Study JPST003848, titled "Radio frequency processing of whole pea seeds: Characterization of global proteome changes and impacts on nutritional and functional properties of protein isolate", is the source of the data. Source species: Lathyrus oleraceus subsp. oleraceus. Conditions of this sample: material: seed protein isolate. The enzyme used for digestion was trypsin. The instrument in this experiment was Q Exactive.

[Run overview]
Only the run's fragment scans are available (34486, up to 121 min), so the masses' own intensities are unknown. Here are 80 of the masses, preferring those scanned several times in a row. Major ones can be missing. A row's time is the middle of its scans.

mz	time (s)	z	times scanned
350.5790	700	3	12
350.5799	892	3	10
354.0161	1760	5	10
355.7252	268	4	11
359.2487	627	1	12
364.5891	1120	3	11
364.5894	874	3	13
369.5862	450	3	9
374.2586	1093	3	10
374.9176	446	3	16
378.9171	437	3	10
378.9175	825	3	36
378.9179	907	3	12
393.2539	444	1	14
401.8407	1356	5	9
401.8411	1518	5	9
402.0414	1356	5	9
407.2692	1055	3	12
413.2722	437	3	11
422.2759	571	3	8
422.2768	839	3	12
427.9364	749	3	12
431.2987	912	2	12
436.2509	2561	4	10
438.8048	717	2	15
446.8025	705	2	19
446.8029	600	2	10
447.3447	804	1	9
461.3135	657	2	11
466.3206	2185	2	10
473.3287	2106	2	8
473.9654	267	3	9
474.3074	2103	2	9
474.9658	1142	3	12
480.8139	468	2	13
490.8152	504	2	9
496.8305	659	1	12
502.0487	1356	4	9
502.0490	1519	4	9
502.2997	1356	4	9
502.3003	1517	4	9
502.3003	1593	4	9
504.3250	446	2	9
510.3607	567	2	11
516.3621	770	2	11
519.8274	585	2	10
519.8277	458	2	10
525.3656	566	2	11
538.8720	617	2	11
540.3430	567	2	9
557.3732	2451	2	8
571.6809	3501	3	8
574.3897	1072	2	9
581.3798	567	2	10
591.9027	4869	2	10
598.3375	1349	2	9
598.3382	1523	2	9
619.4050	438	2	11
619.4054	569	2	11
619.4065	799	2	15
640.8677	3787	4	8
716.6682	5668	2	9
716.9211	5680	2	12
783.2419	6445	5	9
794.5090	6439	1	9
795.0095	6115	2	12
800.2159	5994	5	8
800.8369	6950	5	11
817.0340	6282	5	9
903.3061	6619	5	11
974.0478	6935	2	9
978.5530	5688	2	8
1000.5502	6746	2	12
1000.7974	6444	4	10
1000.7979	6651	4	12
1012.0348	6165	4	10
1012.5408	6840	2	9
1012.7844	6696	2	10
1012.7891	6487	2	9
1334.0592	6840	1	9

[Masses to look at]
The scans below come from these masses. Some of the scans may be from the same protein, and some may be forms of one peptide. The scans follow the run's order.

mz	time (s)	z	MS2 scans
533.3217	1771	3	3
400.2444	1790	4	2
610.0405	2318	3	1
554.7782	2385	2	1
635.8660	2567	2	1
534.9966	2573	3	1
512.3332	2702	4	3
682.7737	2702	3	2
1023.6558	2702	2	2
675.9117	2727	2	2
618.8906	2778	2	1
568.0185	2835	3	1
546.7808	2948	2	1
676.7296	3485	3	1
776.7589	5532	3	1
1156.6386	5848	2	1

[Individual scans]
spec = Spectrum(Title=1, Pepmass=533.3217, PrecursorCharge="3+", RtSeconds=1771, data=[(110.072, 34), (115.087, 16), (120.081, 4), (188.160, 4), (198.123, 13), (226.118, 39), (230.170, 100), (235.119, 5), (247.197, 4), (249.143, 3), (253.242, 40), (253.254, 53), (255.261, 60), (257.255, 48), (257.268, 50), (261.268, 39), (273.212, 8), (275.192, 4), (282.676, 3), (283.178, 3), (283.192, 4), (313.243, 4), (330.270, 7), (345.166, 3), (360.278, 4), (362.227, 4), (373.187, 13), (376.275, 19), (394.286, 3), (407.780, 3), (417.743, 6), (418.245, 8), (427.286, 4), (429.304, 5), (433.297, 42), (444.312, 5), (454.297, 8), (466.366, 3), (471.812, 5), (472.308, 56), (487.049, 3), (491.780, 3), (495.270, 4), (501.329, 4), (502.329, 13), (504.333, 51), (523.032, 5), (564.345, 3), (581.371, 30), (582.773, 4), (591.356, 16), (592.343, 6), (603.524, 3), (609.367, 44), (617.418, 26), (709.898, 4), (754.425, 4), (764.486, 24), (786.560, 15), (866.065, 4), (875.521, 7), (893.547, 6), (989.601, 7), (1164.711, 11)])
Best match: K(tmt)NHPQFLAGK(tmt) (0.85); else (tmt)-KNHPQFLAGK(tmt) (0.10)
The doubt is over which residue is modified.
Peaks accounted for (best match): immonium H (110.072); immonium F (120.081); cleaved tag (230.170); a1 (330.270); PQF internal (373.187); y1 (376.275); b5^2 (417.743); y2 (433.297); a2 (444.312); b2-H2O (454.297); b2 (472.308); y3 (504.333); a3 (581.371); b3-H2O (591.356); b3-NH3 (592.343); b3 (609.367); y4 (617.418); y5 (764.486); y6-NH3 (875.521); y7 (989.601)

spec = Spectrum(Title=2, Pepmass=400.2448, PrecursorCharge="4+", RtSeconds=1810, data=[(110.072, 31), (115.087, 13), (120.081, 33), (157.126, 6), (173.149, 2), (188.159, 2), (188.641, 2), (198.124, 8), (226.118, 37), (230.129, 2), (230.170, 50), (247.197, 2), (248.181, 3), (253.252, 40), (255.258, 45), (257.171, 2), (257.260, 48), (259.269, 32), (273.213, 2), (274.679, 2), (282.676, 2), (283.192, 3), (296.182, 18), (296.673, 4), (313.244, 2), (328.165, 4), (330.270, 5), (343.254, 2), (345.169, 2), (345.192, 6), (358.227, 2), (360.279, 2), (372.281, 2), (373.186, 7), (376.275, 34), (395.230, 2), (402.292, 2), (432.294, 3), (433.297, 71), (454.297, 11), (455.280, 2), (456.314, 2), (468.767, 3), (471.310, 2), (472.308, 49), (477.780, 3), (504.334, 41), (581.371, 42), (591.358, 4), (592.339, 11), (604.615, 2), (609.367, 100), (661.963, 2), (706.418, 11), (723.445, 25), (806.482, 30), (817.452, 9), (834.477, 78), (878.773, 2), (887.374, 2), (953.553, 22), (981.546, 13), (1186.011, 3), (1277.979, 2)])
The same neutral mass as scan 1, in a different charge state. The peaks in common include scan 1's b2, b3, y1, y2 and y3.
Best match: K(tmt)NHPQFLAGK(tmt) (0.95)
Peaks accounted for: immonium H (110.072); immonium F (120.081); y1^2 (188.641); PQ-CO internal (198.124); PQ internal (226.118); cleaved tag (230.170); b3-H2O^2 (296.182); b3-NH3^2 (296.673); a1 (330.270); PQF internal (373.186); y1 (376.275); y2 (433.297); b2-H2O (454.297); b2-NH3 (455.280); b2 (472.308); y3 (504.334); a3 (581.371); b3-H2O (591.358); b3-NH3 (592.339); b3 (609.367); b4 (706.418); a5 (806.482); b5-NH3 (817.452); b5 (834.477); a6 (953.553); b6 (981.546)

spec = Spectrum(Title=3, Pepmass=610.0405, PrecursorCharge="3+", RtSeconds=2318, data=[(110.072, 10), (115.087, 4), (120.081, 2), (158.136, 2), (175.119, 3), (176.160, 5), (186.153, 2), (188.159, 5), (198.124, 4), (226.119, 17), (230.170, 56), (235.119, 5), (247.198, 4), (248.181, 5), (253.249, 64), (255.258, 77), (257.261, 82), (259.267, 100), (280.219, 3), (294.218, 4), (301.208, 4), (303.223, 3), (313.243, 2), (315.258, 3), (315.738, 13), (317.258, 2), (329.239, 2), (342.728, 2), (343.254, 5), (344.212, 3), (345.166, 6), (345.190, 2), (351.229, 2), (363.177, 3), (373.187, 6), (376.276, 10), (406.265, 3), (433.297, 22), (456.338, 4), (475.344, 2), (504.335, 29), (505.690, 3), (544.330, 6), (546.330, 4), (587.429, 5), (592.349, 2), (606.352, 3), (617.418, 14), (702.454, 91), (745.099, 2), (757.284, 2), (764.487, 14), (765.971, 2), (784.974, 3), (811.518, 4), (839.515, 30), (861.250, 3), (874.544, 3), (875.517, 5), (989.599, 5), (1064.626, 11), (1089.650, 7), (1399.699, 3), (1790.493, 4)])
Compared with scan 2, this peptide measures about 230.15 Da heavier. The peaks in common include scan 2's y1, y2 and y3. Moved by the same mass: that scan's b2 to 702.454, b3 to 839.515, b5 to 1064.626.
Best match: (tmt)-K(tmt)N(deam)HPQFLAGK(tmt) (0.99)
Peaks accounted for: immonium H (110.072); immonium F (120.081); cleaved tag (230.170); b1^2 (294.218); b2-H2O^2 (342.728); HPQ internal (363.177); PQF internal (373.187); y1 (376.276); y2 (433.297); y3 (504.335); b1 (587.429); b6^2 (606.352); y4 (617.418); b2 (702.454); y5 (764.487); a3 (811.518); b3 (839.515); y6-NH3 (875.517); y7 (989.599); b5 (1064.626)

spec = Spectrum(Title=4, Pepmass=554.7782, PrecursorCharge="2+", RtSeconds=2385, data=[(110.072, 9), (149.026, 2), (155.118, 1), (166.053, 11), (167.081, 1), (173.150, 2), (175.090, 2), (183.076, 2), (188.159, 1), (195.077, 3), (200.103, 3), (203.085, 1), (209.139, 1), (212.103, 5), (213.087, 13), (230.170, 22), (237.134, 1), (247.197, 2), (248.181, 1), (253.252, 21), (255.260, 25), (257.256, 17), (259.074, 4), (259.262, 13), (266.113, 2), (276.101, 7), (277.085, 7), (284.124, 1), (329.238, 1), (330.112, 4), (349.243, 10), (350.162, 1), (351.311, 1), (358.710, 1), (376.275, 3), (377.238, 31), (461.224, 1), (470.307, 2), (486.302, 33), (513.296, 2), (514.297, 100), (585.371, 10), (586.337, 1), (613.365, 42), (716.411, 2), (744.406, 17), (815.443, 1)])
Best match: (tmt)-FHVMAQM(ox) (0.99)
Peaks accounted for: immonium H (110.072); y1 (166.053); MA-CO internal (175.090); AQ internal (200.103); MA internal (203.085); HV-CO internal (209.139); cleaved tag (230.170); HV internal (237.134); y2-H2O (276.101); y2-NH3 (277.085); a1 (349.243); b1 (377.238); a2 (486.302); b2 (514.297); a3 (585.371); b3 (613.365); a4 (716.411); b4 (744.406); b5 (815.443)

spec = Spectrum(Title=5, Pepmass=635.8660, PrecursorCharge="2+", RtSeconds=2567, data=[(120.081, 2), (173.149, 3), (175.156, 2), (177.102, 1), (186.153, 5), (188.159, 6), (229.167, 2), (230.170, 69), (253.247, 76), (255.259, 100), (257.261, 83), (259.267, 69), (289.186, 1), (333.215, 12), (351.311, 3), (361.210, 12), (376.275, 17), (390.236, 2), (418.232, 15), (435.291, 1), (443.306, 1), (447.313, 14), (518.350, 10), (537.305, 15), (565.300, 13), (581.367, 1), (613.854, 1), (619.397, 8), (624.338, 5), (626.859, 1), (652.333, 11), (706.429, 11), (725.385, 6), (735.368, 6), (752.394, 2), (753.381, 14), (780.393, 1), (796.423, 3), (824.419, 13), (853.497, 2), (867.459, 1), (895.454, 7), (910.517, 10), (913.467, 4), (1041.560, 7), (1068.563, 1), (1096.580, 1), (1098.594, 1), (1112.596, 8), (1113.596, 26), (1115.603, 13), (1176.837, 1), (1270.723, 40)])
Best match: (tmt)-MGFSTAAK(tmt) (0.99)
Peaks accounted for: immonium F (120.081); cleaved tag (230.170); a1 (333.215); b1 (361.210); y1 (376.275); a2 (390.236); b2 (418.232); y2 (447.313); y3 (518.350); a3 (537.305); b3 (565.300); y4 (619.397); a4 (624.338); precursor-H2O^2 (626.859); b4 (652.333); y5 (706.429); a5 (725.385); b5-H2O (735.368); b5 (753.381); a6 (796.423); b6 (824.419); y6 (853.497); a7 (867.459); b7 (895.454); y7 (910.517); precursor (1270.723)

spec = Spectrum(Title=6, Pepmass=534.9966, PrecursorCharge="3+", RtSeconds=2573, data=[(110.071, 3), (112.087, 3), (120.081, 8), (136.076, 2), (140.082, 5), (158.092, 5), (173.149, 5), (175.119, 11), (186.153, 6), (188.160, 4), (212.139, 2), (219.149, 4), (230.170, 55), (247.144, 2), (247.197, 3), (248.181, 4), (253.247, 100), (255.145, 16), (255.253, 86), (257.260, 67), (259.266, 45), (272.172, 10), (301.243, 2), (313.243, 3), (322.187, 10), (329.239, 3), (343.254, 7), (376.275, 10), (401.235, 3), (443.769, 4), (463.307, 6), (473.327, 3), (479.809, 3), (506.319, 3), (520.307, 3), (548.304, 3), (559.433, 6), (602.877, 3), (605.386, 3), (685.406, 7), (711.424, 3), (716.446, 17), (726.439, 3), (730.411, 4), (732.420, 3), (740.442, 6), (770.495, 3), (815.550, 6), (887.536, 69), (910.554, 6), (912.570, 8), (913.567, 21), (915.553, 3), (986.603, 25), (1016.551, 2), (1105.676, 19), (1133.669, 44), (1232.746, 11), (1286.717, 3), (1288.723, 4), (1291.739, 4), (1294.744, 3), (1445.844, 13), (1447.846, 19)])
Best match: (tmt)-K(tmt)QGDVFVVPR (0.99)
Peaks accounted for: immonium R-NH3 (112.087); immonium F (120.081); y1-NH3 (158.092); y1 (175.119); cleaved tag (230.170); y2-NH3 (255.145); y2 (272.172); a1 (559.433); y6 (716.446); b4 (887.536); b5 (986.603); y9 (1016.551); a6 (1105.676); b6 (1133.669); b7 (1232.746)

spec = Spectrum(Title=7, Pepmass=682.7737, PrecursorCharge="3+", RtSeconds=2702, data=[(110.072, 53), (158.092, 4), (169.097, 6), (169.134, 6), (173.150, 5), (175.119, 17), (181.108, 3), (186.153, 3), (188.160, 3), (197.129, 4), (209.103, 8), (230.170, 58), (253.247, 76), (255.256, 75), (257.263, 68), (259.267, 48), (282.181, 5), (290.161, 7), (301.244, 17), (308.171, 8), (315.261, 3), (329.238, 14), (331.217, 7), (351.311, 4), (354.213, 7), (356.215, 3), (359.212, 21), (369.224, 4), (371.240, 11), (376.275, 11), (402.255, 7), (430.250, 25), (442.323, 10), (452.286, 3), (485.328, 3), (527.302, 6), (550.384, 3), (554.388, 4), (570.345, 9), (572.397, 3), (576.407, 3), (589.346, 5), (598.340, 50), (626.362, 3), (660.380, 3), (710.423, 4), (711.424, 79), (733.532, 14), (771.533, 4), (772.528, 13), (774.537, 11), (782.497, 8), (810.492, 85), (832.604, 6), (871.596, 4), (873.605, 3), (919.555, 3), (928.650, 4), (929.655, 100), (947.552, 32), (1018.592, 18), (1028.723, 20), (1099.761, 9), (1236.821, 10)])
Best match: (tmt)-EAPAIVHAVPVK(tmt)K(tmt) (0.99)
Peaks accounted for: immonium H (110.072); AP internal (169.097); VP-CO internal (169.134); HA-CO internal (181.108); VP internal (197.129); HA internal (209.103); cleaved tag (230.170); PAI internal (282.181); VHA internal (308.171); a1 (331.217); b1 (359.212); y1 (376.275); a2 (402.255); b2 (430.250); b3 (527.302); y6^2 (550.384); PVK(tmt) internal (554.388); a4 (570.345); PAIVHA internal (589.346); b4 (598.340); b5 (711.424); y2 (733.532); a6 (782.497); b6 (810.492); y3 (832.604); a7 (919.555); y4 (929.655); b7 (947.552); b8 (1018.592); y5 (1028.723); y6 (1099.761); y7 (1236.821)

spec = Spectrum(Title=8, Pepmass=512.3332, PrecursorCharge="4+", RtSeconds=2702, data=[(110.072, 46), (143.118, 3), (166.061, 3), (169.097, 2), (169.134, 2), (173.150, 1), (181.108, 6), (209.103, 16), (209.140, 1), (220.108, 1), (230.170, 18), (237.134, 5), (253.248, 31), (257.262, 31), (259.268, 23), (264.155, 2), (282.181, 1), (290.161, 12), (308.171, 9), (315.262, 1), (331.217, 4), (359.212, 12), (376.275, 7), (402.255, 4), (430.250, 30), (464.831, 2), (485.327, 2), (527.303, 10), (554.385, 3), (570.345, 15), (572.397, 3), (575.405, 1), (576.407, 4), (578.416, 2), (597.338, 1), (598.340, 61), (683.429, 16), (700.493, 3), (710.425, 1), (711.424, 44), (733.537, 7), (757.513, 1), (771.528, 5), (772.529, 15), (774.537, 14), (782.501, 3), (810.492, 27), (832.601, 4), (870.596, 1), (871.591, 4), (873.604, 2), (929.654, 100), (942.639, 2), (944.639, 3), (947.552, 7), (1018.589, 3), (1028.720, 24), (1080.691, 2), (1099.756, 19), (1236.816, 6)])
The same neutral mass as scan 7, at another charge and at about the same time. The peaks in common include that scan's b8, y1, y2, y3, y4, y5, y6 and y7.
Best match: (tmt)-EAPAIVHAVPVK(tmt)K(tmt) (0.99)
Peaks accounted for: immonium H (110.072); AP internal (169.097); HA-CO internal (181.108); HA internal (209.103); VH-CO internal (209.140); cleaved tag (230.170); VH internal (237.134); PAI internal (282.181); VHA internal (308.171); a1 (331.217); b1 (359.212); y1 (376.275); a2 (402.255); b2 (430.250); b3 (527.303); PVK(tmt) internal (554.385); a4 (570.345); b4 (598.340); a5 (683.429); b5 (711.424); y2 (733.537); a6 (782.501); b6 (810.492); y3 (832.601); y4 (929.654); b7 (947.552); b8 (1018.589); y5 (1028.720); y6 (1099.756); y7 (1236.816)

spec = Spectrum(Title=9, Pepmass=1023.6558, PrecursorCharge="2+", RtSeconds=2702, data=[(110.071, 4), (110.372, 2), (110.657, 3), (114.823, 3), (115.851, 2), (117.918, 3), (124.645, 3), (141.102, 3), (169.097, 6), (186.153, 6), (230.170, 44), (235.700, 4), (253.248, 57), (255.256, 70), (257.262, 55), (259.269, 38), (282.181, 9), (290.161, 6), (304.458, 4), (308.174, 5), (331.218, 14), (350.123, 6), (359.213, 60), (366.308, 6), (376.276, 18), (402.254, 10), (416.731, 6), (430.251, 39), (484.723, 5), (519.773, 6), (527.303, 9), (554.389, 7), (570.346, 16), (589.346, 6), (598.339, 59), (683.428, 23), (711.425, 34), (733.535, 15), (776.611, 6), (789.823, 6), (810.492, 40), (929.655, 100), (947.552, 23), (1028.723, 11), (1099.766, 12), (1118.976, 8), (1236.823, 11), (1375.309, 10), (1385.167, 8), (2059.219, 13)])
Same neutral mass as scan 7, in a different charge state and at about the same time. Shared peaks include that scan's b6, b7, y1, y2, y4, y5, y6 and y7.
Best match: (tmt)-EAPAIVHAVPVK(tmt)K(tmt) (0.99)
Peaks accounted for: immonium H (110.071); AP-CO internal (141.102); AP internal (169.097); cleaved tag (230.170); PAI internal (282.181); VHA internal (308.174); a1 (331.218); b1 (359.213); y1 (376.276); a2 (402.254); b2 (430.251); b3 (527.303); PVK(tmt) internal (554.389); a4 (570.346); PAIVHA internal (589.346); b4 (598.339); a5 (683.428); b5 (711.425); y2 (733.535); b6 (810.492); y4 (929.655); b7 (947.552); y5 (1028.723); y6 (1099.766); y7 (1236.823)

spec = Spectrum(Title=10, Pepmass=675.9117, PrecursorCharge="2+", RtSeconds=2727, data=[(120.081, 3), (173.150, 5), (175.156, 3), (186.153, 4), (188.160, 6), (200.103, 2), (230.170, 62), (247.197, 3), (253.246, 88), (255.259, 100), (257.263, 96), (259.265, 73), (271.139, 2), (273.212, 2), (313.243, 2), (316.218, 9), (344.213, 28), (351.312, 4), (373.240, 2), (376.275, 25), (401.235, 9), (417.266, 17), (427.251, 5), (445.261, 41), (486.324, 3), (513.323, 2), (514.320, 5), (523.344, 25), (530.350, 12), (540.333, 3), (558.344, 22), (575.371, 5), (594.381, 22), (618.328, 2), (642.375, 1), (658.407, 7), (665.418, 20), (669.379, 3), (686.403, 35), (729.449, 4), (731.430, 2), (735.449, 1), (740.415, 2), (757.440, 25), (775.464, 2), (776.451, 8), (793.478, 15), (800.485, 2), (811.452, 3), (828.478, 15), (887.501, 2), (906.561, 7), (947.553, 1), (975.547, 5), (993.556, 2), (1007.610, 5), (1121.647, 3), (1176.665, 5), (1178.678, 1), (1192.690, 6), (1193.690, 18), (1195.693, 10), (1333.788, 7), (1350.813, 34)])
Best match: (tmt)-NTIQAAFK(tmt) (0.99)
Peaks accounted for: immonium F (120.081); cleaved tag (230.170); QAA internal (271.139); a1 (316.218); b1 (344.213); y1 (376.275); a2 (417.266); b2-H2O (427.251); b2 (445.261); y2 (523.344); a3 (530.350); b3-H2O (540.333); b3 (558.344); y3 (594.381); a4 (658.407); y4 (665.418); b4-NH3 (669.379); b4 (686.403); a5 (729.449); b5-NH3 (740.415); b5 (757.440); y5-NH3 (776.451); y5 (793.478); a6 (800.485); b6-NH3 (811.452); b6 (828.478); y6 (906.561); a7 (947.553); b7 (975.547); y7 (1007.610); precursor (1350.813)

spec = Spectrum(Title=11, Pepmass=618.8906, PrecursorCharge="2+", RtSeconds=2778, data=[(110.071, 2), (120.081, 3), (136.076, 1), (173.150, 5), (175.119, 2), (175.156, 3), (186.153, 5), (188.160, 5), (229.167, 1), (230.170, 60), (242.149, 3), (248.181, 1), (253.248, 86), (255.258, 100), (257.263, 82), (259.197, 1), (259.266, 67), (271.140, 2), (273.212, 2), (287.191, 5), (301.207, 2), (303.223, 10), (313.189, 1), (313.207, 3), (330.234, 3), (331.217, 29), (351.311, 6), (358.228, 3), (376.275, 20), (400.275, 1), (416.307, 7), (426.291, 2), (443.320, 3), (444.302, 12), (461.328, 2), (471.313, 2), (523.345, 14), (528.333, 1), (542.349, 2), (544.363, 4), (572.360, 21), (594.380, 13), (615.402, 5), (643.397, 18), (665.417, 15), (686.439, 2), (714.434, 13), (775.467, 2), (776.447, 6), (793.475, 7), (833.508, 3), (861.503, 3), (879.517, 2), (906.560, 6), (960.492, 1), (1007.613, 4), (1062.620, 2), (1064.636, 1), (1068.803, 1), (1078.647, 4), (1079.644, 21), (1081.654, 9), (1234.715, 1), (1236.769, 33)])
Against scan 10, this peptide measures about 114.04 Da lighter. Shared peaks include that scan's y1, y2, y3, y4, y5 and y6. Shifted by that mass: scan 10's b2 to 331.217 (b1 here), b3 to 444.302 (b2 here), b4 to 572.360 (b3 here), b5 to 643.397 (b4 here), b6 to 714.434 (b5 here).
Best match: (tmt)-TIQAAFK(tmt) (0.99)
Peaks accounted for: immonium F (120.081); cleaved tag (230.170); QAA internal (271.140); a1 (303.223); IQA internal (313.189); b1 (331.217); y1 (376.275); a2 (416.307); b2-H2O (426.291); b2 (444.302); y2 (523.345); a3 (544.363); b3 (572.360); y3 (594.380); a4 (615.402); b4 (643.397); y4 (665.417); a5 (686.439); b5 (714.434); y5-NH3 (776.447); y5 (793.475); a6 (833.508); b6 (861.503); y6 (906.560); precursor (1236.769)

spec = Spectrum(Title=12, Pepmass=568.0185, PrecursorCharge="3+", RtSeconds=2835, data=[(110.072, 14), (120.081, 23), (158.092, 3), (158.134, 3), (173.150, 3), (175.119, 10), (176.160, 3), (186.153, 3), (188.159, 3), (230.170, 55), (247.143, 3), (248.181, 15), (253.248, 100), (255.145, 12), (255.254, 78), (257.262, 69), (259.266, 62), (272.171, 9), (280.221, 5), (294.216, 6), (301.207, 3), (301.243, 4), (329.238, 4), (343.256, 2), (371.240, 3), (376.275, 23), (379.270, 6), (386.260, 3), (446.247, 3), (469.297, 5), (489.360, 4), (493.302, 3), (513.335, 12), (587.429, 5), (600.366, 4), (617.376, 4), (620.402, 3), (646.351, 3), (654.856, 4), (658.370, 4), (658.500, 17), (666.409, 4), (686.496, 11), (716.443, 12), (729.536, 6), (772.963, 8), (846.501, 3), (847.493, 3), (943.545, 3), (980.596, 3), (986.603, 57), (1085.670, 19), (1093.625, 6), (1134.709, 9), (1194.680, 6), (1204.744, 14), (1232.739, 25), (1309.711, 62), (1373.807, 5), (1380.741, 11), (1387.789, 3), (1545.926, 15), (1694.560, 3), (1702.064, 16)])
Compared with scan 6, this peptide measures about 99.07 Da heavier. Recurring here: that scan's y1, y2 and y6. Shifted by that mass: that scan's b4 to 986.603 (b5 here), b5 to 1085.670 (b6 here), b6 to 1232.739 (b7 here).
Best match: (tmt)-VK(tmt)QGDVFVVPR (0.99)
Peaks accounted for: immonium F (120.081); y1-NH3 (158.092); y1 (175.119); cleaved tag (230.170); y2-NH3 (255.145); y2 (272.171); a1 (301.243); b1 (329.238); y3 (371.240); y5 (617.376); K(tmt)QGD internal (658.370); a2 (658.500); b8^2 (666.409); b2 (686.496); y6 (716.443); b5 (986.603); b6 (1085.670); a7 (1204.744); b7 (1232.739); y10 (1373.807)

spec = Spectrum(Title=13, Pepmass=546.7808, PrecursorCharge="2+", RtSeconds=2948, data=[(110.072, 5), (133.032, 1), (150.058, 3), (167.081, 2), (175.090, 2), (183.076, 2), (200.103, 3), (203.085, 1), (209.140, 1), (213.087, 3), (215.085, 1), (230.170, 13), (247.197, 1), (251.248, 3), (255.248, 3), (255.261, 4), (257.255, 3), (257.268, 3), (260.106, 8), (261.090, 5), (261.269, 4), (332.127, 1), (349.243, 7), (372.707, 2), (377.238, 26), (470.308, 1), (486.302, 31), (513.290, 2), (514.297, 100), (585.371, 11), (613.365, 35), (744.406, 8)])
Relative to scan 4, the neutral mass is about 15.99 Da lighter. The peaks in common include that scan's b1, b2, b3 and b4. Moved by the same mass: that scan's y1 to 150.058.
Best match: (tmt)-FHVMAQM (0.95)
Peaks accounted for: immonium H (110.072); y1 (150.058); MA-CO internal (175.090); AQ internal (200.103); MA internal (203.085); cleaved tag (230.170); y2-H2O (260.106); y2-NH3 (261.090); y3-NH3 (332.127); a1 (349.243); b4^2 (372.707); b1 (377.238); a2 (486.302); b2 (514.297); a3 (585.371); b3 (613.365); b4 (744.406)

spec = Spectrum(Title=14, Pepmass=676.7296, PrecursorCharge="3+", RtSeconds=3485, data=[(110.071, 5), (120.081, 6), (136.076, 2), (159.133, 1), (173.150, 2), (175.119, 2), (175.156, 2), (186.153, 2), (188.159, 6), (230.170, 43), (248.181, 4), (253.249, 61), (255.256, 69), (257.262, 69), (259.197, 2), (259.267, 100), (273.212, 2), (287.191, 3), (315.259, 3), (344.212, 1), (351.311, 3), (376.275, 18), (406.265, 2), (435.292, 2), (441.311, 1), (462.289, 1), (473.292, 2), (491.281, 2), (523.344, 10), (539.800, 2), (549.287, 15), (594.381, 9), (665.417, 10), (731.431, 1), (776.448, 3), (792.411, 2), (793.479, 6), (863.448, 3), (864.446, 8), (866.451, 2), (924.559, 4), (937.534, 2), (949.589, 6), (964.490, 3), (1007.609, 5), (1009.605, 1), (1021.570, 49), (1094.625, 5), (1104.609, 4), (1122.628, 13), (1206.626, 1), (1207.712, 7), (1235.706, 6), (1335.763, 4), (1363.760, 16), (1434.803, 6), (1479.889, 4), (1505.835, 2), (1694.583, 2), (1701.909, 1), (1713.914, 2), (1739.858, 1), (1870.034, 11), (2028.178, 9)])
Against scan 10, this peptide measures about 677.36 Da heavier. Recurring here: scan 10's y1, y2, y3, y4, y5 and y7. Moved by the same mass: that scan's b1 to 1021.570 (b5 here), b2 to 1122.628 (b6 here), b3 to 1235.706 (b7 here), b4 to 1363.760 (b8 here), b5 to 1434.803 (b9 here).
Best match: (tmt)-GFDK(tmt)N(deam)TIQAAFK(tmt) (0.99)
Peaks accounted for: immonium F (120.081); cleaved tag (230.170); a1 (259.197); b1 (287.191); y1 (376.275); a2 (406.265); y2 (523.344); b3 (549.287); y3 (594.381); y4 (665.417); y5-NH3 (776.448); y5 (793.479); y7 (1007.609); b5 (1021.570); a6 (1094.625); b6-H2O (1104.609); b6 (1122.628); a7 (1207.712); b7 (1235.706); a8 (1335.763); b8 (1363.760); b9 (1434.803); y9 (1479.889); b10 (1505.835); precursor (2028.178)

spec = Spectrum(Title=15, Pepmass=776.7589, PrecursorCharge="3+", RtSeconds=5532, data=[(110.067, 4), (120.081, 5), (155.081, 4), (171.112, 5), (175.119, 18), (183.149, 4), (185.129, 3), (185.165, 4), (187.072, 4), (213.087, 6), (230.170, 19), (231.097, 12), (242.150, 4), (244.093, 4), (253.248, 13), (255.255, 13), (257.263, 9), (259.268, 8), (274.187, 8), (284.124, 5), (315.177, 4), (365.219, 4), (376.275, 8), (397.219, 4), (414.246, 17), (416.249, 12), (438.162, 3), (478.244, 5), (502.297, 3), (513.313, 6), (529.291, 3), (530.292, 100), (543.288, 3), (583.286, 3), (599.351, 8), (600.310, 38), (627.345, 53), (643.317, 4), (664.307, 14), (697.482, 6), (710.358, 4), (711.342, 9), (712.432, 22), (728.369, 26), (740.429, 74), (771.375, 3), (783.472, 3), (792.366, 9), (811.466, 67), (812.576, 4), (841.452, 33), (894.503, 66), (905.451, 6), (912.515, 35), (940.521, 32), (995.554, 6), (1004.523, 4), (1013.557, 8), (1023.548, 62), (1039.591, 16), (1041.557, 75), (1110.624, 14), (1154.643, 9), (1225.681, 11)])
Best match: (tmt)-WNPLATEIAVVLQGEGM(ox)VR (0.99)
Peaks accounted for: AV internal (171.112); y1 (175.119); LA internal (185.129); GE internal (187.072); TE-H2O internal (213.087); cleaved tag (230.170); TE internal (231.097); LQ internal (242.150); GEG internal (244.093); y2 (274.187); y4-CH4SO (414.246); b1 (416.249); y4 (478.244); a2 (502.297); b2 (530.292); y10-H2O^2 (543.288); a3 (599.351); y6-CH4SO (600.310); b3 (627.345); y6 (664.307); a4 (712.432); y7-CH4SO (728.369); b4 (740.429); a5 (783.472); y7 (792.366); b5 (811.466); y8-CH4SO (841.452); b6-H2O (894.503); y8 (905.451); b6 (912.515); y9-CH4SO (940.521); y9 (1004.523); a7 (1013.557); b7-H2O (1023.548); y10-CH4SO (1039.591); b7 (1041.557); y11-CH4SO (1110.624); b8 (1154.643); b9 (1225.681)

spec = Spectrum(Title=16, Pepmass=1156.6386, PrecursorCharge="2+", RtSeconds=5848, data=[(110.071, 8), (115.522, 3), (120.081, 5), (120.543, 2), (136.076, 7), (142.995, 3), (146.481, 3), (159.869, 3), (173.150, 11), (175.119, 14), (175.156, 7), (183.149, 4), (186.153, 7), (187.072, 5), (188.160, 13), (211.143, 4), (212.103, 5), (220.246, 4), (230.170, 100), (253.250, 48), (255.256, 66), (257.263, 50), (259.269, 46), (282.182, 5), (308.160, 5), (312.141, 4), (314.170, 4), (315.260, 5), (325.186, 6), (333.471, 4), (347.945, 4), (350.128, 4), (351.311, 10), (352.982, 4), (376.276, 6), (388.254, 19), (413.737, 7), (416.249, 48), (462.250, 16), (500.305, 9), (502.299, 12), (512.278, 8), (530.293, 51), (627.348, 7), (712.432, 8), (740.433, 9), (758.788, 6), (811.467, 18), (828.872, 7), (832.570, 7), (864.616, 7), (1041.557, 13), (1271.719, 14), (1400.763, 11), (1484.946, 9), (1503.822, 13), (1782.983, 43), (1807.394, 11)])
Against scan 15, the neutral mass is about 15.99 Da lighter. Shared peaks include scan 15's b1, b2, b3, b4, b5, b7 and y1. Moved by the same mass: scan 15's y4 to 462.250.
Best match: (tmt)-WNPLATEIAVVLQGEGMVR (0.99)
Peaks accounted for: y1 (175.119); cleaved tag (230.170); PLA internal (282.182); EIA internal (314.170); NPL internal (325.186); a1 (388.254); b1 (416.249); y4 (462.250); a2 (502.299); b2-H2O (512.278); b2 (530.293); b3 (627.348); a4 (712.432); b4 (740.433); b5 (811.467); b7 (1041.557); y12 (1271.719); y13 (1400.763); y17 (1782.983)

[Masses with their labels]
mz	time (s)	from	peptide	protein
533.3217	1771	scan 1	K(tmt)NHPQFLAGK(tmt) (site uncertain)	Cupin type-1 domain-containing protein (A0A9D5BCZ9)
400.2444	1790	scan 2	K(tmt)NHPQFLAGK(tmt)	Cupin type-1 domain-containing protein (A0A9D5BCZ9)
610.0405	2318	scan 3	(tmt)-K(tmt)N(deam)HPQFLAGK(tmt)	Cupin type-1 domain-containing protein (A0A9D5BCZ9)
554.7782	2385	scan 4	(tmt)-FHVMAQM(ox)	Cupin type-1 domain-containing protein (A0A9D5BCZ9)
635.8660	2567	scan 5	(tmt)-MGFSTAAK(tmt)	Cupin type-1 domain-containing protein (A0A9D5BCZ9)
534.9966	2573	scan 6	(tmt)-K(tmt)QGDVFVVPR	Cupin type-1 domain-containing protein (A0A9D5BCZ9)
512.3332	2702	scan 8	(tmt)-EAPAIVHAVPVK(tmt)K(tmt)	Cupin type-1 domain-containing protein (A0A9D5BCZ9)
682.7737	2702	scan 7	(tmt)-EAPAIVHAVPVK(tmt)K(tmt)	Cupin type-1 domain-containing protein (A0A9D5BCZ9)
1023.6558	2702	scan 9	(tmt)-EAPAIVHAVPVK(tmt)K(tmt)	Cupin type-1 domain-containing protein (A0A9D5BCZ9)
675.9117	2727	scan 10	(tmt)-NTIQAAFK(tmt)	Cupin type-1 domain-containing protein (A0A9D5BCZ9)
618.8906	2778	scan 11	(tmt)-TIQAAFK(tmt)	Cupin type-1 domain-containing protein (A0A9D5BCZ9)
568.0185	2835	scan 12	(tmt)-VK(tmt)QGDVFVVPR	Cupin type-1 domain-containing protein (A0A9D5BCZ9)
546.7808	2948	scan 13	(tmt)-FHVMAQM	Cupin type-1 domain-containing protein (A0A9D5BCZ9)
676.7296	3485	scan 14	(tmt)-GFDK(tmt)N(deam)TIQAAFK(tmt)	Cupin type-1 domain-containing protein (A0A9D5BCZ9)
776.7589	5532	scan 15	(tmt)-WNPLATEIAVVLQGEGM(ox)VR	Cupin type-1 domain-containing protein (A0A9D5BCZ9)
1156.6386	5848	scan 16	(tmt)-WNPLATEIAVVLQGEGMVR	Cupin type-1 domain-containing protein (A0A9D5BCZ9)

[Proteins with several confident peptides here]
- Scans 1, 2, 3, 4, 5, 6, 7, 8, 9, 10, 11, 12, 13, 14, 15 and 16: 10 peptides of Cupin type-1 domain-containing protein (KIW84_024656, A0A9D5BCZ9). These scans cover residues 180-191, 205-217, 294-312, 330-347 and 357-374 of its 822 residues.